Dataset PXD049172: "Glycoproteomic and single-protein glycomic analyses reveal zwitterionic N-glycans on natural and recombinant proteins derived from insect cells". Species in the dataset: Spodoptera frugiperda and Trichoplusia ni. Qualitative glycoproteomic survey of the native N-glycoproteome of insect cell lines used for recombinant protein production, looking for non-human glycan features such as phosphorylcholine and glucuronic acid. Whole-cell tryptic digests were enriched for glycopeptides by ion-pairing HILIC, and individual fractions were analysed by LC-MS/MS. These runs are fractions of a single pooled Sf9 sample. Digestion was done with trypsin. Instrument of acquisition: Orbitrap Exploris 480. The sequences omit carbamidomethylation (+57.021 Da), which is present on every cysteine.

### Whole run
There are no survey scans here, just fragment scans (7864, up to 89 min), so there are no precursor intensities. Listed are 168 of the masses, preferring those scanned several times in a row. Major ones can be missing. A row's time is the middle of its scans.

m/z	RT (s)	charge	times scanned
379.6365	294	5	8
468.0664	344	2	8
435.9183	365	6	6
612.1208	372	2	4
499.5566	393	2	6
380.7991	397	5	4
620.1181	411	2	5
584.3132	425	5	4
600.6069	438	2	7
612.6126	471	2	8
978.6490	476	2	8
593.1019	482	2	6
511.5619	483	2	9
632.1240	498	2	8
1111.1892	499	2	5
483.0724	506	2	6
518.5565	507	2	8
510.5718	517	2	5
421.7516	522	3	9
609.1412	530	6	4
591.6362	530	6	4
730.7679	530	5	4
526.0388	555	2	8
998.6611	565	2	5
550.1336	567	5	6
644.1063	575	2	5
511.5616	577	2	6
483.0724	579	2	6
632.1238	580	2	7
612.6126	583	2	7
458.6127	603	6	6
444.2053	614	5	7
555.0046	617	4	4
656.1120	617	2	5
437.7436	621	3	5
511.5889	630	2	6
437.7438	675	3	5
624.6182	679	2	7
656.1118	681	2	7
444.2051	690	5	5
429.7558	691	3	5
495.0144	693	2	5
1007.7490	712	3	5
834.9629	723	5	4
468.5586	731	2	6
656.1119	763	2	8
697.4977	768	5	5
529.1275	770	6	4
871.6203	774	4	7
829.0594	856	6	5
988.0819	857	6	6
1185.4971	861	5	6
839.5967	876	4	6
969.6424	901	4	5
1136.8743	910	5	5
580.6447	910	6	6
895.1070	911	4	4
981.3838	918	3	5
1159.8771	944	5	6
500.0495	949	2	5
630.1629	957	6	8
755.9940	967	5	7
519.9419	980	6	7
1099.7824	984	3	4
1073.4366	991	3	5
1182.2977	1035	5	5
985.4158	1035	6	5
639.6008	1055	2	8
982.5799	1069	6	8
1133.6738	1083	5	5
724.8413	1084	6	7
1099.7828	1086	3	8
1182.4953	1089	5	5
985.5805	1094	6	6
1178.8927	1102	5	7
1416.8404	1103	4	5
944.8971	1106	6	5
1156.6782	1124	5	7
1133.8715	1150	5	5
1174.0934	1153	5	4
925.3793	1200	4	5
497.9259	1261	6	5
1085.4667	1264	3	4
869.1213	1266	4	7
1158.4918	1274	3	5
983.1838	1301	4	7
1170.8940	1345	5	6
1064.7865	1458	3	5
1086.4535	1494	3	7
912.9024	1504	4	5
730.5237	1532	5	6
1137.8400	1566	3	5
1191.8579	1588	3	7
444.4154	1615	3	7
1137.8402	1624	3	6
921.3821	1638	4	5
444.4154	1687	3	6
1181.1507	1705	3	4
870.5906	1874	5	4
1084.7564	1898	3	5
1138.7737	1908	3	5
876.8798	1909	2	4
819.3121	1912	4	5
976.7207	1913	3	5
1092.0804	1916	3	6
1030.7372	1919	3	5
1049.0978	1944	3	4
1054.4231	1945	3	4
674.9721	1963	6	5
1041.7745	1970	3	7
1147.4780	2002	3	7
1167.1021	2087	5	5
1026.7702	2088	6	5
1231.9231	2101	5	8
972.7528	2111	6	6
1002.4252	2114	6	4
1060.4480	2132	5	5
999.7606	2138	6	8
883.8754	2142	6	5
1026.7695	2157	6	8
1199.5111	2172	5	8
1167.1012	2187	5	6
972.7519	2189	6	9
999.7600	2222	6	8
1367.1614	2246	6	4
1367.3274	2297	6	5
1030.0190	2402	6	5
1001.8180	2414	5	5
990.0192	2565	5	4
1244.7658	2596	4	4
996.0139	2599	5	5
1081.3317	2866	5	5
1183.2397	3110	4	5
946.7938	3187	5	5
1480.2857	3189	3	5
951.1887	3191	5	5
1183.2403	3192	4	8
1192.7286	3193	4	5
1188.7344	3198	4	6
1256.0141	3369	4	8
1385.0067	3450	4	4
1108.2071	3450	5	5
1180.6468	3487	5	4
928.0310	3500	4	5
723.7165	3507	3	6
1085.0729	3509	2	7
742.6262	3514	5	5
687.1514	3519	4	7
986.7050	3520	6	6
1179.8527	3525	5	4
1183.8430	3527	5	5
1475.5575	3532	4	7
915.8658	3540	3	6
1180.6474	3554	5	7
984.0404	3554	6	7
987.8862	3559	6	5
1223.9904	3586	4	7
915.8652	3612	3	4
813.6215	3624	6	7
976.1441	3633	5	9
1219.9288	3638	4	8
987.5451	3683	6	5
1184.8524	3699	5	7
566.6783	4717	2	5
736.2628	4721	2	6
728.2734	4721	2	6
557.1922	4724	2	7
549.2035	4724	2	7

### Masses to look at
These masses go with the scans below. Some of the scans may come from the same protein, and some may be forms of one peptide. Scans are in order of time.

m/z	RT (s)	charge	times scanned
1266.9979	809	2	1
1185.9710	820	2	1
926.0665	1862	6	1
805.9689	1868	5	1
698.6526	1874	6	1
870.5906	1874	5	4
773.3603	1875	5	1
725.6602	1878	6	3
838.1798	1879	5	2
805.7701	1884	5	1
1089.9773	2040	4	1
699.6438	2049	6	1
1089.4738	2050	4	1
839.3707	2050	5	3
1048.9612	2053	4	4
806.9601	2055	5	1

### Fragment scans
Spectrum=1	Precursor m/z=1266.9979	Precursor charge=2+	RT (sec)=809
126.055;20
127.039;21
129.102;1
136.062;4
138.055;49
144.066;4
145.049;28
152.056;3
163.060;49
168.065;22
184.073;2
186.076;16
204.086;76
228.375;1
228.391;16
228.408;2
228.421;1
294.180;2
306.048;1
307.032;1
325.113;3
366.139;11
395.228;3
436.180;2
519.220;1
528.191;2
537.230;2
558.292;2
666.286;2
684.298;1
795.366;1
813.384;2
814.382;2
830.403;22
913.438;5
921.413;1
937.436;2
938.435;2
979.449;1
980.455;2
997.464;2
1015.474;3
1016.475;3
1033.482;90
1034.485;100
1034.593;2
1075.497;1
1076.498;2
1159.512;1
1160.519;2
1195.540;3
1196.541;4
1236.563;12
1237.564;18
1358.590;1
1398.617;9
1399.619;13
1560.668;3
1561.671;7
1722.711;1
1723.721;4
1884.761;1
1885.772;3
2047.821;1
Peak identities: y2 (294.180), y3 (395.228), y4 (558.292), b4 (436.180), b5 (537.230), b6 (684.298), y1-H2O (129.102), b5-H2O (519.220), b6-H2O (666.286), HexNAc fragment (138.055), HexNAc fragment (144.066), HexNAc-2H2O (168.065), HexNAc-H2O (186.076), HexNAc (204.086), HexHexNAc (366.139), Hex2HexNAc (528.191), Y0 (830.403), Y1 (1033.482), Y2 (1236.563), Y3 (1398.617), Y4 (1560.668), Y5 (1722.711), Y1 M+1 (1034.485), Y2 M+1 (1237.564), Y3 M+1 (1399.619)
ID: GTN(HexNAc2Hex8)YTFK, strong, 90%
Protein: protein-tyrosine-phosphatase (LOC118280661, A0A9R0DZH3)

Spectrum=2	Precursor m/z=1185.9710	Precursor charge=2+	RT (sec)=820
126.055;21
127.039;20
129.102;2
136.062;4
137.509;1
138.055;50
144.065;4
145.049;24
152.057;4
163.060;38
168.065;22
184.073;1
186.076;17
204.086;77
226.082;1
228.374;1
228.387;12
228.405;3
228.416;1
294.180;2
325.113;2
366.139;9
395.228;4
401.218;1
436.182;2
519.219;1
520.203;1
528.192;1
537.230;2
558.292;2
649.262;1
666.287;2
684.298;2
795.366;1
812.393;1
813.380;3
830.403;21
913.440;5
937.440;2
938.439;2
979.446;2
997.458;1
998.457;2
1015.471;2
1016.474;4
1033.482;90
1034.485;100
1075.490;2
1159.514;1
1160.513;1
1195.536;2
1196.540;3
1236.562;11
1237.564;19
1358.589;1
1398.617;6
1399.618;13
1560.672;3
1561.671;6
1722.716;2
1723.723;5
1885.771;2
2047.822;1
Peak identities: y2 (294.180), y3 (395.228), y4 (558.292), b4 (436.182), b5 (537.230), b6 (684.298), y1-H2O (129.102), b5-H2O (519.219), b5-NH3 (520.203), b6-H2O (666.287), HexNAc fragment (138.055), HexNAc fragment (144.065), HexNAc-2H2O (168.065), HexNAc-H2O (186.076), HexNAc (204.086), HexHexNAc (366.139), Hex2HexNAc (528.192), Y0 (830.403), Y1 (1033.482), Y2 (1236.562), Y3 (1398.617), Y4 (1560.672), Y5 (1722.716), Y1 M+1 (1034.485)
ID: GTN(HexNAc2Hex7)YTFK, strong, 90%
Protein: protein-tyrosine-phosphatase (LOC118280661, A0A9R0DZH3)

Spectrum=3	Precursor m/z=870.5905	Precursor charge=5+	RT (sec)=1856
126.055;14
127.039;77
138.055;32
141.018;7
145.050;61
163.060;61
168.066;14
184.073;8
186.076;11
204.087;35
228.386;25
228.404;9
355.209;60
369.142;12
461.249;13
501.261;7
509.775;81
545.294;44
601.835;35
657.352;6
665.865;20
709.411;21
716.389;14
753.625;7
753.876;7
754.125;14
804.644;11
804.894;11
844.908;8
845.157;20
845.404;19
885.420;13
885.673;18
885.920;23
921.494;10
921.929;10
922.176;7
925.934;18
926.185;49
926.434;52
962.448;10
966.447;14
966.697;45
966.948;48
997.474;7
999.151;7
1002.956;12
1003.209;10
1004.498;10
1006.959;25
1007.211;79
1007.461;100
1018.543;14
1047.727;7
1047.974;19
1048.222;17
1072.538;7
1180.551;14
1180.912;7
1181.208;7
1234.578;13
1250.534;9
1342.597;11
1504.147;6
Peak identities: y6 (709.411), y6^2+ (355.209), y8 (921.494), y8^2+ (461.249), y9 (1018.543), y9^2+ (509.775), y10^2+ (545.294), y11^2+ (601.835), y12^2+ (665.865), y13^2+ (716.389), y9-NH3^2+ (501.261), y12-NH3^2+ (657.352), HexNAc fragment (138.055), HexNAc-2H2O (168.066), HexNAc-H2O (186.076), HexNAc (204.087), Y1^4+ (753.625), Y3^4+ (844.908), Y4^4+ (885.420), Y5^4+ (925.934), Y1^3+ (1004.498), Y1^4+ M+1 (753.876), Y1^4+ M+2 (754.125), Y3^4+ M+1 (845.157), Y3^4+ M+2 (845.404), Y4^4+ M+1 (885.673), Y4^4+ M+2 (885.920), Y5^4+ M+1 (926.185), Y5^4+ M+2 (926.434)
ID: RRGEEN(HexNAc2Hex7)VTFCQTQLAPPDSPPRPR, strong, 90%
Protein: protein-tyrosine-phosphatase (LOC118280661, A0A9R0DZH3)

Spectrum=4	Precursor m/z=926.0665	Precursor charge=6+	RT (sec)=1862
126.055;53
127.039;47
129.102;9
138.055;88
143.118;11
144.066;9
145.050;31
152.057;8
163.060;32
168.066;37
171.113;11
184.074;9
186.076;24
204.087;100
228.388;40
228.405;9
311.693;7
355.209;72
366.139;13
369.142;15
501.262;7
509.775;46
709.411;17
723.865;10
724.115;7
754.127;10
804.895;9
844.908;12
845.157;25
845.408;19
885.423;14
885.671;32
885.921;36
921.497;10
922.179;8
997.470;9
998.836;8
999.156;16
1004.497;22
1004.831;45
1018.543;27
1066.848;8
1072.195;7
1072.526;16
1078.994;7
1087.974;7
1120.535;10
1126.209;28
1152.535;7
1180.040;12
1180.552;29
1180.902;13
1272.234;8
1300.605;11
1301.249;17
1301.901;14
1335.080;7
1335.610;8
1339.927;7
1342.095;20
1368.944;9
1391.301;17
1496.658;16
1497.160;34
Peak identities: none
ID: unknown

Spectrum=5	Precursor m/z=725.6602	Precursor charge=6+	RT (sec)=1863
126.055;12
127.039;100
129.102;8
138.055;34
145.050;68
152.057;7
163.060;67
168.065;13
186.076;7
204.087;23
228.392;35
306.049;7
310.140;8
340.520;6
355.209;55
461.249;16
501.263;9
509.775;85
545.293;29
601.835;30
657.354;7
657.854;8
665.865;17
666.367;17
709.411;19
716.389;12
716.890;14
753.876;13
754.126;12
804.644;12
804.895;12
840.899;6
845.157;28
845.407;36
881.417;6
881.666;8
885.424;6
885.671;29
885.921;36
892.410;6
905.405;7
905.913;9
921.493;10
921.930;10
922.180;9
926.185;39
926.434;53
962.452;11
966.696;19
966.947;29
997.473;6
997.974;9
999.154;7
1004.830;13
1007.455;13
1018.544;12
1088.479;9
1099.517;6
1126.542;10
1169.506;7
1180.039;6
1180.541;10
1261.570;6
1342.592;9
Peak identities: none
ID: no peptide assigned

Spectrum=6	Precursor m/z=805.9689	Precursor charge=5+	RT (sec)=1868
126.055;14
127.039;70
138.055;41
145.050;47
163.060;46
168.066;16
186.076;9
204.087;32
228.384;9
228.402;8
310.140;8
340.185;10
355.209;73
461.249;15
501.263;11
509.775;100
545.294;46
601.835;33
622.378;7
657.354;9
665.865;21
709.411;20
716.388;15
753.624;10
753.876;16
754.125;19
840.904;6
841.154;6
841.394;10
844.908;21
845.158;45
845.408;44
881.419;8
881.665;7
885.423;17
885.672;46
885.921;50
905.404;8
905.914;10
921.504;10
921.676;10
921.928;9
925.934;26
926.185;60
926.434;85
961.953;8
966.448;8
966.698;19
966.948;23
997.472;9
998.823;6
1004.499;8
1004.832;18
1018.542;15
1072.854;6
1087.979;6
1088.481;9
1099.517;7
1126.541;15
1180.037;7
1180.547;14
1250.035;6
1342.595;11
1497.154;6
Peak identities: y5 (622.378), y6 (709.411), y6^2+ (355.209), y8^2+ (461.249), y9 (1018.542), y9^2+ (509.775), y9^3+ (340.185), y10^2+ (545.294), y11^2+ (601.835), y12^2+ (665.865), y13^2+ (716.388), y9-NH3^2+ (501.263), y12-NH3^2+ (657.354), HexNAc fragment (138.055), HexNAc-2H2O (168.066), HexNAc-H2O (186.076), HexNAc (204.087), Y1^4+ (753.624), Y3^4+ (844.908), Y4^4+ (885.423), Y5^4+ (925.934), Y1^3+ (1004.499), int. PPD (310.140), Y1^4+ M+1 (753.876), Y1^4+ M+2 (754.125), Y3^4+ M+1 (845.158), Y3^4+ M+2 (845.408), Y4^4+ M+1 (885.672), Y4^4+ M+2 (885.921), Y5^4+ M+1 (926.185), Y5^4+ M+2 (926.434), Y1^3+ M+1 (1004.832)
ID: RRGEEN(HexNAc2Hex5)VTFCQTQLAPPDSPPRPR via the M+1 peak, strong, 90%
Protein: protein-tyrosine-phosphatase (LOC118280661, A0A9R0DZH3)

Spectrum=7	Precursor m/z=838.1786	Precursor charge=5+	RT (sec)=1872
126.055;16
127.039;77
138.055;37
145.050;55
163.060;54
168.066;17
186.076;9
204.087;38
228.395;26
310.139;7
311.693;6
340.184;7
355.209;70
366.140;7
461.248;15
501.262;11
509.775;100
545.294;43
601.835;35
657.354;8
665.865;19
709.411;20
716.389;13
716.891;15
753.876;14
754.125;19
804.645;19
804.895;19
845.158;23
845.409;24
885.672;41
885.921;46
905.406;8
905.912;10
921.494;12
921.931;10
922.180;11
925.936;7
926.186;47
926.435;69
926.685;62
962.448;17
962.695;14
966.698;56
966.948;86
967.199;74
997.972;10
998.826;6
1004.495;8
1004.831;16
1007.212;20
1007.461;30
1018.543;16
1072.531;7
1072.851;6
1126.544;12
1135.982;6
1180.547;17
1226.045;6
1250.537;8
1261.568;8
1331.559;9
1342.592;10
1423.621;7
Peak identities: y5^2+ (311.693), y6 (709.411), y6^2+ (355.209), y8 (921.494), y8^2+ (461.248), y9 (1018.543), y9^2+ (509.775), y9^3+ (340.184), y10^2+ (545.294), y11^2+ (601.835), y12^2+ (665.865), y13^2+ (716.389), y9-NH3^2+ (501.262), y12-NH3^2+ (657.354), HexNAc fragment (138.055), HexNAc-2H2O (168.066), HexNAc-H2O (186.076), HexNAc (204.087), HexHexNAc (366.140), Y5^4+ (925.936), Y1^3+ (1004.495), int. PPD (310.139), y13^2+ M+1 (716.891), Y1^3+ M+1 (1004.831)
ID: RRGEEN(HexNAc2Hex6)VTFCQTQLAPPDSPPRPR, strong, 90%
Protein: protein-tyrosine-phosphatase (LOC118280661, A0A9R0DZH3)

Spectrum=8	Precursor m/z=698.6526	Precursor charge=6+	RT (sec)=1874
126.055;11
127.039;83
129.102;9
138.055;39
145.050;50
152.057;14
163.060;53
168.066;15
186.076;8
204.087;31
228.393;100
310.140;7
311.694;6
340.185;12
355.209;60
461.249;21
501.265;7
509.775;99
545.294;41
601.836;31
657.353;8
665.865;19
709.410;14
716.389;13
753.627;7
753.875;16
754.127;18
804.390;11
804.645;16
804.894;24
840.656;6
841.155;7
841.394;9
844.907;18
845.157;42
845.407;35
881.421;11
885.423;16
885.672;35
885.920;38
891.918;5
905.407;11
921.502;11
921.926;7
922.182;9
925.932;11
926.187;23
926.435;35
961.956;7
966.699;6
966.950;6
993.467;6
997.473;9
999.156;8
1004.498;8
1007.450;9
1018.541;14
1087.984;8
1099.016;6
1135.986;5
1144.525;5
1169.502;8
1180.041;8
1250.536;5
Peak identities: y5^2+ (311.694), y6 (709.410), y6^2+ (355.209), y8^2+ (461.249), y9 (1018.541), y9^2+ (509.775), y9^3+ (340.185), y10^2+ (545.294), y11^2+ (601.836), y12^2+ (665.865), y13^2+ (716.389), y9-NH3^2+ (501.265), y12-NH3^2+ (657.353), HexNAc fragment (138.055), HexNAc-2H2O (168.066), HexNAc-H2O (186.076), HexNAc (204.087), Y1^4+ (753.627), Y2^4+ (804.390), Y3^4+ (844.907), Y4^4+ (885.423), Y5^4+ (925.932), Y1^3+ (1004.498), int. PPD (310.140), Y1^4+ M+1 (753.875), Y1^4+ M+2 (754.127), Y2^4+ M+1 (804.645), Y2^4+ M+2 (804.894), Y3^4+ M+1 (845.157), Y3^4+ M+2 (845.407), Y4^4+ M+1 (885.672), Y4^4+ M+2 (885.920), Y5^4+ M+1 (926.187), Y5^4+ M+2 (926.435)
ID: RRGEEN(HexNAc2Hex6)VTFCQTQLAPPDSPPRPR, strong, 90%
Protein: protein-tyrosine-phosphatase (LOC118280661, A0A9R0DZH3)

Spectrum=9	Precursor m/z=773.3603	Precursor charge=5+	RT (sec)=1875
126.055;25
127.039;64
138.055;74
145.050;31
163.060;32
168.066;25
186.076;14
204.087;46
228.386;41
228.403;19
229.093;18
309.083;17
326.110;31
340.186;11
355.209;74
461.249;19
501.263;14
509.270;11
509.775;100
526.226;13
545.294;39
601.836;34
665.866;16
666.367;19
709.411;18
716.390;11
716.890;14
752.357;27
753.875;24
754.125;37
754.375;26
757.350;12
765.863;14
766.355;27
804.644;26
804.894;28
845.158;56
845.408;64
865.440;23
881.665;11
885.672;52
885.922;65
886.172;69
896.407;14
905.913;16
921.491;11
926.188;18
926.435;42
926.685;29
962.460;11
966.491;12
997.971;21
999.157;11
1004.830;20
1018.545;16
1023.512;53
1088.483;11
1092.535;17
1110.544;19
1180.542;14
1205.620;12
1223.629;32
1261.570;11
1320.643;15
Peak identities: none
ID: no confident match

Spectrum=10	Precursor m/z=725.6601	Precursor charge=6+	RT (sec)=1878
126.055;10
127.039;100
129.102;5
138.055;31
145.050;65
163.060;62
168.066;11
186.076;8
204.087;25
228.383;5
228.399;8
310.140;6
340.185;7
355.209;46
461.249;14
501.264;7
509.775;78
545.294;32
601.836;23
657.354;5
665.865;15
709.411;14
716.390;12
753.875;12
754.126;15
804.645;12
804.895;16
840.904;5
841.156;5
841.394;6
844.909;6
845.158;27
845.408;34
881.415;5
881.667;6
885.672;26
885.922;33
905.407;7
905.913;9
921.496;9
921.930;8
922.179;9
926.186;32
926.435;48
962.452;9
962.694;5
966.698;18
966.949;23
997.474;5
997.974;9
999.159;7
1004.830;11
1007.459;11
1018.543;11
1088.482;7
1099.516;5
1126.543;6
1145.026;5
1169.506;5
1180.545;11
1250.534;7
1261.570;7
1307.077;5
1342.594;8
Peak identities: none
ID: unassigned

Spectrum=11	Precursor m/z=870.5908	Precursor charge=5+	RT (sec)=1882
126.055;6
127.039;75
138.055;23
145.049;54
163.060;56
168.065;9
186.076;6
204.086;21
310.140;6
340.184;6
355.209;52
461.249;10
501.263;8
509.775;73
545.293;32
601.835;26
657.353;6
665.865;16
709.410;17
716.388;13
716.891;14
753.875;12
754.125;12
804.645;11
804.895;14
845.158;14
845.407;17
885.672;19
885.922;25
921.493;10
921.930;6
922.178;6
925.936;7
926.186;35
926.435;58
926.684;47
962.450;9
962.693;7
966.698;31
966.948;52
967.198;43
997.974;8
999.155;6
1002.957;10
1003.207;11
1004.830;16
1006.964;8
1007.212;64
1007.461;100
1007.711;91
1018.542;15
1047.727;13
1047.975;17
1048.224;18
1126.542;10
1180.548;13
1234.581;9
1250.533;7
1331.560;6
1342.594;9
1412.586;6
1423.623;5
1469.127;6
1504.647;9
Peak identities: none
ID: no confident match

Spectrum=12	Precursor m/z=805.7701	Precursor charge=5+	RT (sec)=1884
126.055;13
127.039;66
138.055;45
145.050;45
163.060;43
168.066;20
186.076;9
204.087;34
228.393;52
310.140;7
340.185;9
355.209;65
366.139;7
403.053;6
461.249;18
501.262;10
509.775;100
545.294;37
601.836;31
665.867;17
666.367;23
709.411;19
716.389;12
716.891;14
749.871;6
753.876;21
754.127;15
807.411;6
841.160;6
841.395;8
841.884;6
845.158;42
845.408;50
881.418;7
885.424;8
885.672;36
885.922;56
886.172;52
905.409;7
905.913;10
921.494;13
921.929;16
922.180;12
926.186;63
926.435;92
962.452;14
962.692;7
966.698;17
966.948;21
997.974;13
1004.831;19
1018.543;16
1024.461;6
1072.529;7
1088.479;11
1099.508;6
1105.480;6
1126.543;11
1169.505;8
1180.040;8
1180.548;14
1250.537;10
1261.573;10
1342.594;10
Peak identities: none
ID: no reliable match

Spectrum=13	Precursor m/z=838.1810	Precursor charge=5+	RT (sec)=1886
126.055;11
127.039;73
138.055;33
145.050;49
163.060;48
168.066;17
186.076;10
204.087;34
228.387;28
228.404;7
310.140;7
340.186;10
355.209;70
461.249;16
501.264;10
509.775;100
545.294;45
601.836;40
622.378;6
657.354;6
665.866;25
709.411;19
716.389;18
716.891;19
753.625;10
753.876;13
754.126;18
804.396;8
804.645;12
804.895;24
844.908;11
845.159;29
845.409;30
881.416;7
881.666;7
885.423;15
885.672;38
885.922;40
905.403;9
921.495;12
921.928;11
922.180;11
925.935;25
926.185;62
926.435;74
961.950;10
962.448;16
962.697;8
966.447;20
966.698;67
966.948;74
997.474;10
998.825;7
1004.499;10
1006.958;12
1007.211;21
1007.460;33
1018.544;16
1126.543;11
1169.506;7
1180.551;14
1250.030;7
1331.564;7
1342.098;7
Peak identities: y5 (622.378), y6 (709.411), y6^2+ (355.209), y8 (921.495), y8^2+ (461.249), y9 (1018.544), y9^2+ (509.775), y9^3+ (340.186), y10^2+ (545.294), y11^2+ (601.836), y12^2+ (665.866), y13^2+ (716.389), y9-NH3^2+ (501.264), y12-NH3^2+ (657.354), HexNAc fragment (138.055), HexNAc-2H2O (168.066), HexNAc-H2O (186.076), HexNAc (204.087), Y1^4+ (753.625), Y2^4+ (804.396), Y3^4+ (844.908), Y4^4+ (885.423), Y5^4+ (925.935), Y1^3+ (1004.499), int. PPD (310.140), y13^2+ M+1 (716.891), Y1^4+ M+1 (753.876), Y1^4+ M+2 (754.126), Y2^4+ M+1 (804.645), Y2^4+ M+2 (804.895), Y3^4+ M+1 (845.159), Y3^4+ M+2 (845.409), Y4^4+ M+1 (885.672), Y4^4+ M+2 (885.922), Y5^4+ M+1 (926.185), Y5^4+ M+2 (926.435)
ID: RRGEEN(HexNAc2Hex6)VTFCQTQLAPPDSPPRPR, strong, 90%
Protein: protein-tyrosine-phosphatase (LOC118280661, A0A9R0DZH3)

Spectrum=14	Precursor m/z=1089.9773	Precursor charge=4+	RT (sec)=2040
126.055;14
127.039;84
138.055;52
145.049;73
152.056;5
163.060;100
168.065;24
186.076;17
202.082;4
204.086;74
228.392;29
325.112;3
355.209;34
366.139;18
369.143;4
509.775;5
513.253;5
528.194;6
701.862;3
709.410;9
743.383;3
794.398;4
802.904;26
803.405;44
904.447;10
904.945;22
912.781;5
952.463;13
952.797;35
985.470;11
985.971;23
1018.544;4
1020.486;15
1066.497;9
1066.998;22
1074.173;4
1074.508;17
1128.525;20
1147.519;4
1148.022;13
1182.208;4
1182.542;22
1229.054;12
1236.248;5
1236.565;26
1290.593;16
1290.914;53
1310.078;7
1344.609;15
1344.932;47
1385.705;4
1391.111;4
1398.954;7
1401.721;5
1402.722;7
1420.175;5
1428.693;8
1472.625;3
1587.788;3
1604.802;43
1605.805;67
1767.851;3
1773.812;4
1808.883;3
Peak identities: none
ID: no confident match

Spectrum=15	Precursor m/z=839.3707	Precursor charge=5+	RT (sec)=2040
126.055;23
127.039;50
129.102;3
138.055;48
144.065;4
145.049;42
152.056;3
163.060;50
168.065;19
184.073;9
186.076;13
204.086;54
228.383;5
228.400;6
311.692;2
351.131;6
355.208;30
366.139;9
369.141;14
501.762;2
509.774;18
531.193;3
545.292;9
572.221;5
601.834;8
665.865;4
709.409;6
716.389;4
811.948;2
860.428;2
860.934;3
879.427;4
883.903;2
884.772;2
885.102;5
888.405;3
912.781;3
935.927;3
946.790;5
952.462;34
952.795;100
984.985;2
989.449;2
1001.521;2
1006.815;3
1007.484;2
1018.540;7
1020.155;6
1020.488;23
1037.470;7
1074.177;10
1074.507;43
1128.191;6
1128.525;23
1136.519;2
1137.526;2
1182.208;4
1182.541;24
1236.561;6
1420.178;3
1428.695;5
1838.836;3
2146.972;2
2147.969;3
Peak identities: y5^2+ (311.692), y6 (709.409), y6^2+ (355.208), y9 (1018.540), y9^2+ (509.774), y10^2+ (545.292), y11^2+ (601.834), y12^2+ (665.865), y13^2+ (716.389), y15^2+ (860.428), y9-NH3 (1001.521), HexNAc fragment (138.055), HexNAc fragment (144.065), HexNAc-2H2O (168.065), HexNAc-H2O (186.076), HexNAc (204.086), HexHexNAc (366.139), Y0^3+ (884.772), Y1^3+ (952.462), Y2^3+ (1020.155), Y3^3+ (1074.177), Y4^3+ (1128.191), Y5^3+ (1182.208), y15^2+ M+1 (860.934), Y0^3+ M+1 (885.102), Y1^3+ M+1 (952.795), Y4^3+ M+1 (1128.525)
ID: RGEEN(HexNAc2Hex7)VTFCQTQLAPPDSPPRPR, strong, 90%
Protein: protein-tyrosine-phosphatase (LOC118280661, A0A9R0DZH3)

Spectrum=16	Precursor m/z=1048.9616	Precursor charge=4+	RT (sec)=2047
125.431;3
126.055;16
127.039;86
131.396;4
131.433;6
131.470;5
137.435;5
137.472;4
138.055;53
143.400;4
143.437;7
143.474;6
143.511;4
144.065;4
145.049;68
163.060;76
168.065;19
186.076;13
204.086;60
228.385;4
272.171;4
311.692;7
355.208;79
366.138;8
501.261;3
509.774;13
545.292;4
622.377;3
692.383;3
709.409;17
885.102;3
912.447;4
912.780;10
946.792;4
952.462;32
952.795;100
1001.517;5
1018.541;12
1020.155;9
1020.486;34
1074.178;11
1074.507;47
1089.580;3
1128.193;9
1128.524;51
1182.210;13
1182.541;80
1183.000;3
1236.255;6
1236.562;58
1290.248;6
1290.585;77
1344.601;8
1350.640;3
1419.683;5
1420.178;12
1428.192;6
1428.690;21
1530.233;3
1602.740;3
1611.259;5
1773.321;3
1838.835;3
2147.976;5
Peak identities: y2 (272.171), y5 (622.377), y5^2+ (311.692), y6 (709.409), y6^2+ (355.208), y9 (1018.541), y9^2+ (509.774), y10 (1089.580), y10^2+ (545.292), y6-NH3 (692.383), y9-NH3 (1001.517), y9-NH3^2+ (501.261), HexNAc fragment (138.055), HexNAc fragment (144.065), HexNAc-2H2O (168.065), HexNAc-H2O (186.076), HexNAc (204.086), HexHexNAc (366.138), Y1^3+ (952.462), Y2^3+ (1020.155), Y3^3+ (1074.178), Y4^3+ (1128.193), Y5^3+ (1182.210), Y1^2+ (1428.192), Y1^3+ M+1 (952.795), Y1^2+ M+1 (1428.690)
ID: RGEEN(HexNAc2Hex7)VTFCQTQLAPPDSPPRPR, strong, 90%
Protein: protein-tyrosine-phosphatase (LOC118280661, A0A9R0DZH3)

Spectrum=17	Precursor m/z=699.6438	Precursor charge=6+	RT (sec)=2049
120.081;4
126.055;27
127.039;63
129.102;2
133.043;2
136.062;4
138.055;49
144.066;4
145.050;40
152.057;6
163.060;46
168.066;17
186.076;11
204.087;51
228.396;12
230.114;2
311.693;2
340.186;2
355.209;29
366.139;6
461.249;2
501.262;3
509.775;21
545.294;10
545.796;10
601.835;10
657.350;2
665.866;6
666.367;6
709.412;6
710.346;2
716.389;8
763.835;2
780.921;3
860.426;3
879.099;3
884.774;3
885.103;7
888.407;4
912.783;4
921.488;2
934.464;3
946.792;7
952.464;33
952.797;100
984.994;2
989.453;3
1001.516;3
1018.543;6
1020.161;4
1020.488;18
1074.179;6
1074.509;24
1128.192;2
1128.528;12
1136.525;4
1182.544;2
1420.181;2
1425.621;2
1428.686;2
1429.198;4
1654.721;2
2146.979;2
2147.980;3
Peak identities: y5^2+ (311.693), y6 (709.412), y6^2+ (355.209), y8 (921.488), y8^2+ (461.249), y9 (1018.543), y9^2+ (509.775), y9^3+ (340.186), y10^2+ (545.294), y11^2+ (601.835), y12^2+ (665.866), y13^2+ (716.389), y15^2+ (860.426), y9-NH3 (1001.516), y9-NH3^2+ (501.262), y12-NH3^2+ (657.350), HexNAc fragment (138.055), HexNAc fragment (144.066), HexNAc-2H2O (168.066), HexNAc-H2O (186.076), HexNAc (204.087), HexHexNAc (366.139), Y0^3+ (884.774), Y1^3+ (952.464), Y2^3+ (1020.161), Y3^3+ (1074.179), Y4^3+ (1128.192), int. QT (230.114), immonium F (120.081), immonium C(cam) (133.043), y10^2+ M+1 (545.796), y12^2+ M+1 (666.367), Y0^3+ M+1 (885.103), Y1^3+ M+1 (952.797)
ID: RGEEN(HexNAc2Hex7)VTFCQTQLAPPDSPPRPR, strong, 90%
Protein: protein-tyrosine-phosphatase (LOC118280661, A0A9R0DZH3)

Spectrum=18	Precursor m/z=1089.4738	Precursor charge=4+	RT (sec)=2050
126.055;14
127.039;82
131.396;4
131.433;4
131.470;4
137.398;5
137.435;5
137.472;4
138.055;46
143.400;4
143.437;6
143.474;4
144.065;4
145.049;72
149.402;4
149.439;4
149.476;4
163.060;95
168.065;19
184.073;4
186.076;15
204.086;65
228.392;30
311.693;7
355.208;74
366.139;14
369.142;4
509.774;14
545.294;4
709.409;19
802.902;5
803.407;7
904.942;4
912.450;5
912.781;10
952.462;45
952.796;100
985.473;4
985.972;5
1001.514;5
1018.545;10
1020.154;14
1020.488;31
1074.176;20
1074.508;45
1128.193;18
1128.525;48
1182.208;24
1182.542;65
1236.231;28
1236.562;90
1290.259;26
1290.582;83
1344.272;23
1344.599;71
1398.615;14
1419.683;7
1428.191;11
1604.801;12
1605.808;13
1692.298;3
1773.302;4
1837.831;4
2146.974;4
Peak identities: none
ID: no confident match

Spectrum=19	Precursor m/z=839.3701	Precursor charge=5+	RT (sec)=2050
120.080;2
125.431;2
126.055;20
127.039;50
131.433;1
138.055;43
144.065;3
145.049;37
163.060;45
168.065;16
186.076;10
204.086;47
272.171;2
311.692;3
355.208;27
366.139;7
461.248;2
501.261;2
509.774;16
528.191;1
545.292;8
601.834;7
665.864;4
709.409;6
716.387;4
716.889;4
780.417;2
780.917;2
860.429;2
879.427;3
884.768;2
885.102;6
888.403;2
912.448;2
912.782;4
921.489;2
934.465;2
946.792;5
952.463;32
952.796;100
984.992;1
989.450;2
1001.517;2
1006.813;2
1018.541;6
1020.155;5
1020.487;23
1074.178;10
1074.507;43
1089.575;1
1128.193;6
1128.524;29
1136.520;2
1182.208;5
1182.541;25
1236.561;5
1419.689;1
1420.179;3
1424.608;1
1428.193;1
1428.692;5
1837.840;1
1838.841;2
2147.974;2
Peak identities: y2 (272.171), y5^2+ (311.692), y6 (709.409), y6^2+ (355.208), y8 (921.489), y8^2+ (461.248), y9 (1018.541), y9^2+ (509.774), y10 (1089.575), y10^2+ (545.292), y11^2+ (601.834), y12^2+ (665.864), y13^2+ (716.387), y14^2+ (780.417), y15^2+ (860.429), y9-NH3 (1001.517), y9-NH3^2+ (501.261), HexNAc fragment (138.055), HexNAc fragment (144.065), HexNAc-2H2O (168.065), HexNAc-H2O (186.076), HexNAc (204.086), HexHexNAc (366.139), Hex2HexNAc (528.191), Y0^3+ (884.768), Y1^3+ (952.463), Y2^3+ (1020.155), Y3^3+ (1074.178), Y4^3+ (1128.193), Y5^3+ (1182.208), Y1^2+ (1428.193), immonium F (120.080), y13^2+ M+1 (716.889), y14^2+ M+1 (780.917), Y0^3+ M+1 (885.102), Y1^3+ M+1 (952.796)
ID: RGEEN(HexNAc2Hex7)VTFCQTQLAPPDSPPRPR, strong, 90%
Protein: protein-tyrosine-phosphatase (LOC118280661, A0A9R0DZH3)

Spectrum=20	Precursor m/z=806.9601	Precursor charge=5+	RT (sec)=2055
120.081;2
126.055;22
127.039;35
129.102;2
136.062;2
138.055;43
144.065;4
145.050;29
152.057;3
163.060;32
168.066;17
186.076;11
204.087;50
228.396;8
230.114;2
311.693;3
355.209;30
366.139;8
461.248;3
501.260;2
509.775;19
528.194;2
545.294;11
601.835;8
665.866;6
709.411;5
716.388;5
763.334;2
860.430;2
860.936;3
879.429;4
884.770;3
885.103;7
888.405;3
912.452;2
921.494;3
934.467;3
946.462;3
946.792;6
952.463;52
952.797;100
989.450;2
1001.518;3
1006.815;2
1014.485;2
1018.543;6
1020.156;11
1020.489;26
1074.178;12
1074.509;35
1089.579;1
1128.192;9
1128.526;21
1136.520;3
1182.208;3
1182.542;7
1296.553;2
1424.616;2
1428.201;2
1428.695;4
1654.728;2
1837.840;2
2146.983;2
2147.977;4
Peak identities: y5^2+ (311.693), y6 (709.411), y6^2+ (355.209), y8 (921.494), y8^2+ (461.248), y9 (1018.543), y9^2+ (509.775), y10 (1089.579), y10^2+ (545.294), y11^2+ (601.835), y12^2+ (665.866), y13^2+ (716.388), y15^2+ (860.430), y9-NH3 (1001.518), y9-NH3^2+ (501.260), HexNAc fragment (138.055), HexNAc fragment (144.065), HexNAc-2H2O (168.066), HexNAc-H2O (186.076), HexNAc (204.087), HexHexNAc (366.139), Hex2HexNAc (528.194), Y0^3+ (884.770), Y1^3+ (952.463), Y2^3+ (1020.156), Y3^3+ (1074.178), Y4^3+ (1128.192), Y5^3+ (1182.208), Y1^2+ (1428.201), int. QT (230.114), immonium F (120.081), y15^2+ M+1 (860.936), Y0^3+ M+1 (885.103), Y1^3+ M+1 (952.797), Y2^3+ M+1 (1020.489), Y3^3+ M+1 (1074.509), Y4^3+ M+1 (1128.526), Y5^3+ M+1 (1182.542), Y1^2+ M+1 (1428.695)
ID: RGEEN(HexNAc2Hex6)VTFCQTQLAPPDSPPRPR, strong, 90%
Protein: protein-tyrosine-phosphatase (LOC118280661, A0A9R0DZH3)

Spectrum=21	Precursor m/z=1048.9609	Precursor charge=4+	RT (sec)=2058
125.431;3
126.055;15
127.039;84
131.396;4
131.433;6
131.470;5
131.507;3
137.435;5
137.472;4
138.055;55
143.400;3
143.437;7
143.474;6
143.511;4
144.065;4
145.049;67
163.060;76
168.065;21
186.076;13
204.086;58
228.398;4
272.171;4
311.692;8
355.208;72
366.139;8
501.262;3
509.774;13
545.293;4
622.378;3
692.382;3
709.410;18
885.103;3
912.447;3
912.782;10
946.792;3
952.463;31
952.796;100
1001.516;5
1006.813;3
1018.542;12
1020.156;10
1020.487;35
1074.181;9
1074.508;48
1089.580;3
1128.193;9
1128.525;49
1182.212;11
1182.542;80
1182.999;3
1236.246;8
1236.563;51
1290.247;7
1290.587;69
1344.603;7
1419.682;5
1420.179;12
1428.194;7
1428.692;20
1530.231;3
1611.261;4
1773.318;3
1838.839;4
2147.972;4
Peak identities: y2 (272.171), y5 (622.378), y5^2+ (311.692), y6 (709.410), y6^2+ (355.208), y9 (1018.542), y9^2+ (509.774), y10 (1089.580), y10^2+ (545.293), y6-NH3 (692.382), y9-NH3 (1001.516), y9-NH3^2+ (501.262), HexNAc fragment (138.055), HexNAc fragment (144.065), HexNAc-2H2O (168.065), HexNAc-H2O (186.076), HexNAc (204.086), HexHexNAc (366.139), Y1^3+ (952.463), Y2^3+ (1020.156), Y3^3+ (1074.181), Y4^3+ (1128.193), Y5^3+ (1182.212), Y1^2+ (1428.194), Y1^3+ M+1 (952.796), Y1^2+ M+1 (1428.692)
ID: RGEEN(HexNAc2Hex7)VTFCQTQLAPPDSPPRPR, strong, 90%
Protein: protein-tyrosine-phosphatase (LOC118280661, A0A9R0DZH3)

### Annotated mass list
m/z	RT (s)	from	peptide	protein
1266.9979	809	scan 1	GTN(HexNAc2Hex8)YTFK	protein-tyrosine-phosphatase (A0A9R0DZH3)
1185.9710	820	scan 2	GTN(HexNAc2Hex7)YTFK	protein-tyrosine-phosphatase (A0A9R0DZH3)
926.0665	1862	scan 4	unlabelled	-
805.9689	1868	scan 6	RRGEEN(HexNAc2Hex5)VTFCQTQLAPPDSPPRPR via the M+1 peak	protein-tyrosine-phosphatase (A0A9R0DZH3)
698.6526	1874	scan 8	RRGEEN(HexNAc2Hex6)VTFCQTQLAPPDSPPRPR	protein-tyrosine-phosphatase (A0A9R0DZH3)
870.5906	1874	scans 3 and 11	RRGEEN(HexNAc2Hex7)VTFCQTQLAPPDSPPRPR	protein-tyrosine-phosphatase (A0A9R0DZH3)
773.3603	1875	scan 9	unlabelled	-
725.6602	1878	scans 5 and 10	unlabelled	-
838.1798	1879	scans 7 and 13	RRGEEN(HexNAc2Hex6)VTFCQTQLAPPDSPPRPR	protein-tyrosine-phosphatase (A0A9R0DZH3)
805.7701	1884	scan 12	unlabelled	-
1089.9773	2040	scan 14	unlabelled	-
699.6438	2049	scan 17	RGEEN(HexNAc2Hex7)VTFCQTQLAPPDSPPRPR	protein-tyrosine-phosphatase (A0A9R0DZH3)
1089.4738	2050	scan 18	unlabelled	-
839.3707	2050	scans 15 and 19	RGEEN(HexNAc2Hex7)VTFCQTQLAPPDSPPRPR	protein-tyrosine-phosphatase (A0A9R0DZH3)
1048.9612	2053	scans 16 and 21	RGEEN(HexNAc2Hex7)VTFCQTQLAPPDSPPRPR	protein-tyrosine-phosphatase (A0A9R0DZH3)
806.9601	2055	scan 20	RGEEN(HexNAc2Hex6)VTFCQTQLAPPDSPPRPR	protein-tyrosine-phosphatase (A0A9R0DZH3)

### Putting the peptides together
- Scans 1, 2, 3, 6, 7, 8, 13, 15, 16, 17, 19, 20 and 21: 3 peptides of protein-tyrosine-phosphatase (LOC118280661, A0A9R0DZH3). These scans cover residues 303-309 and 531-554 of its 1464 residues.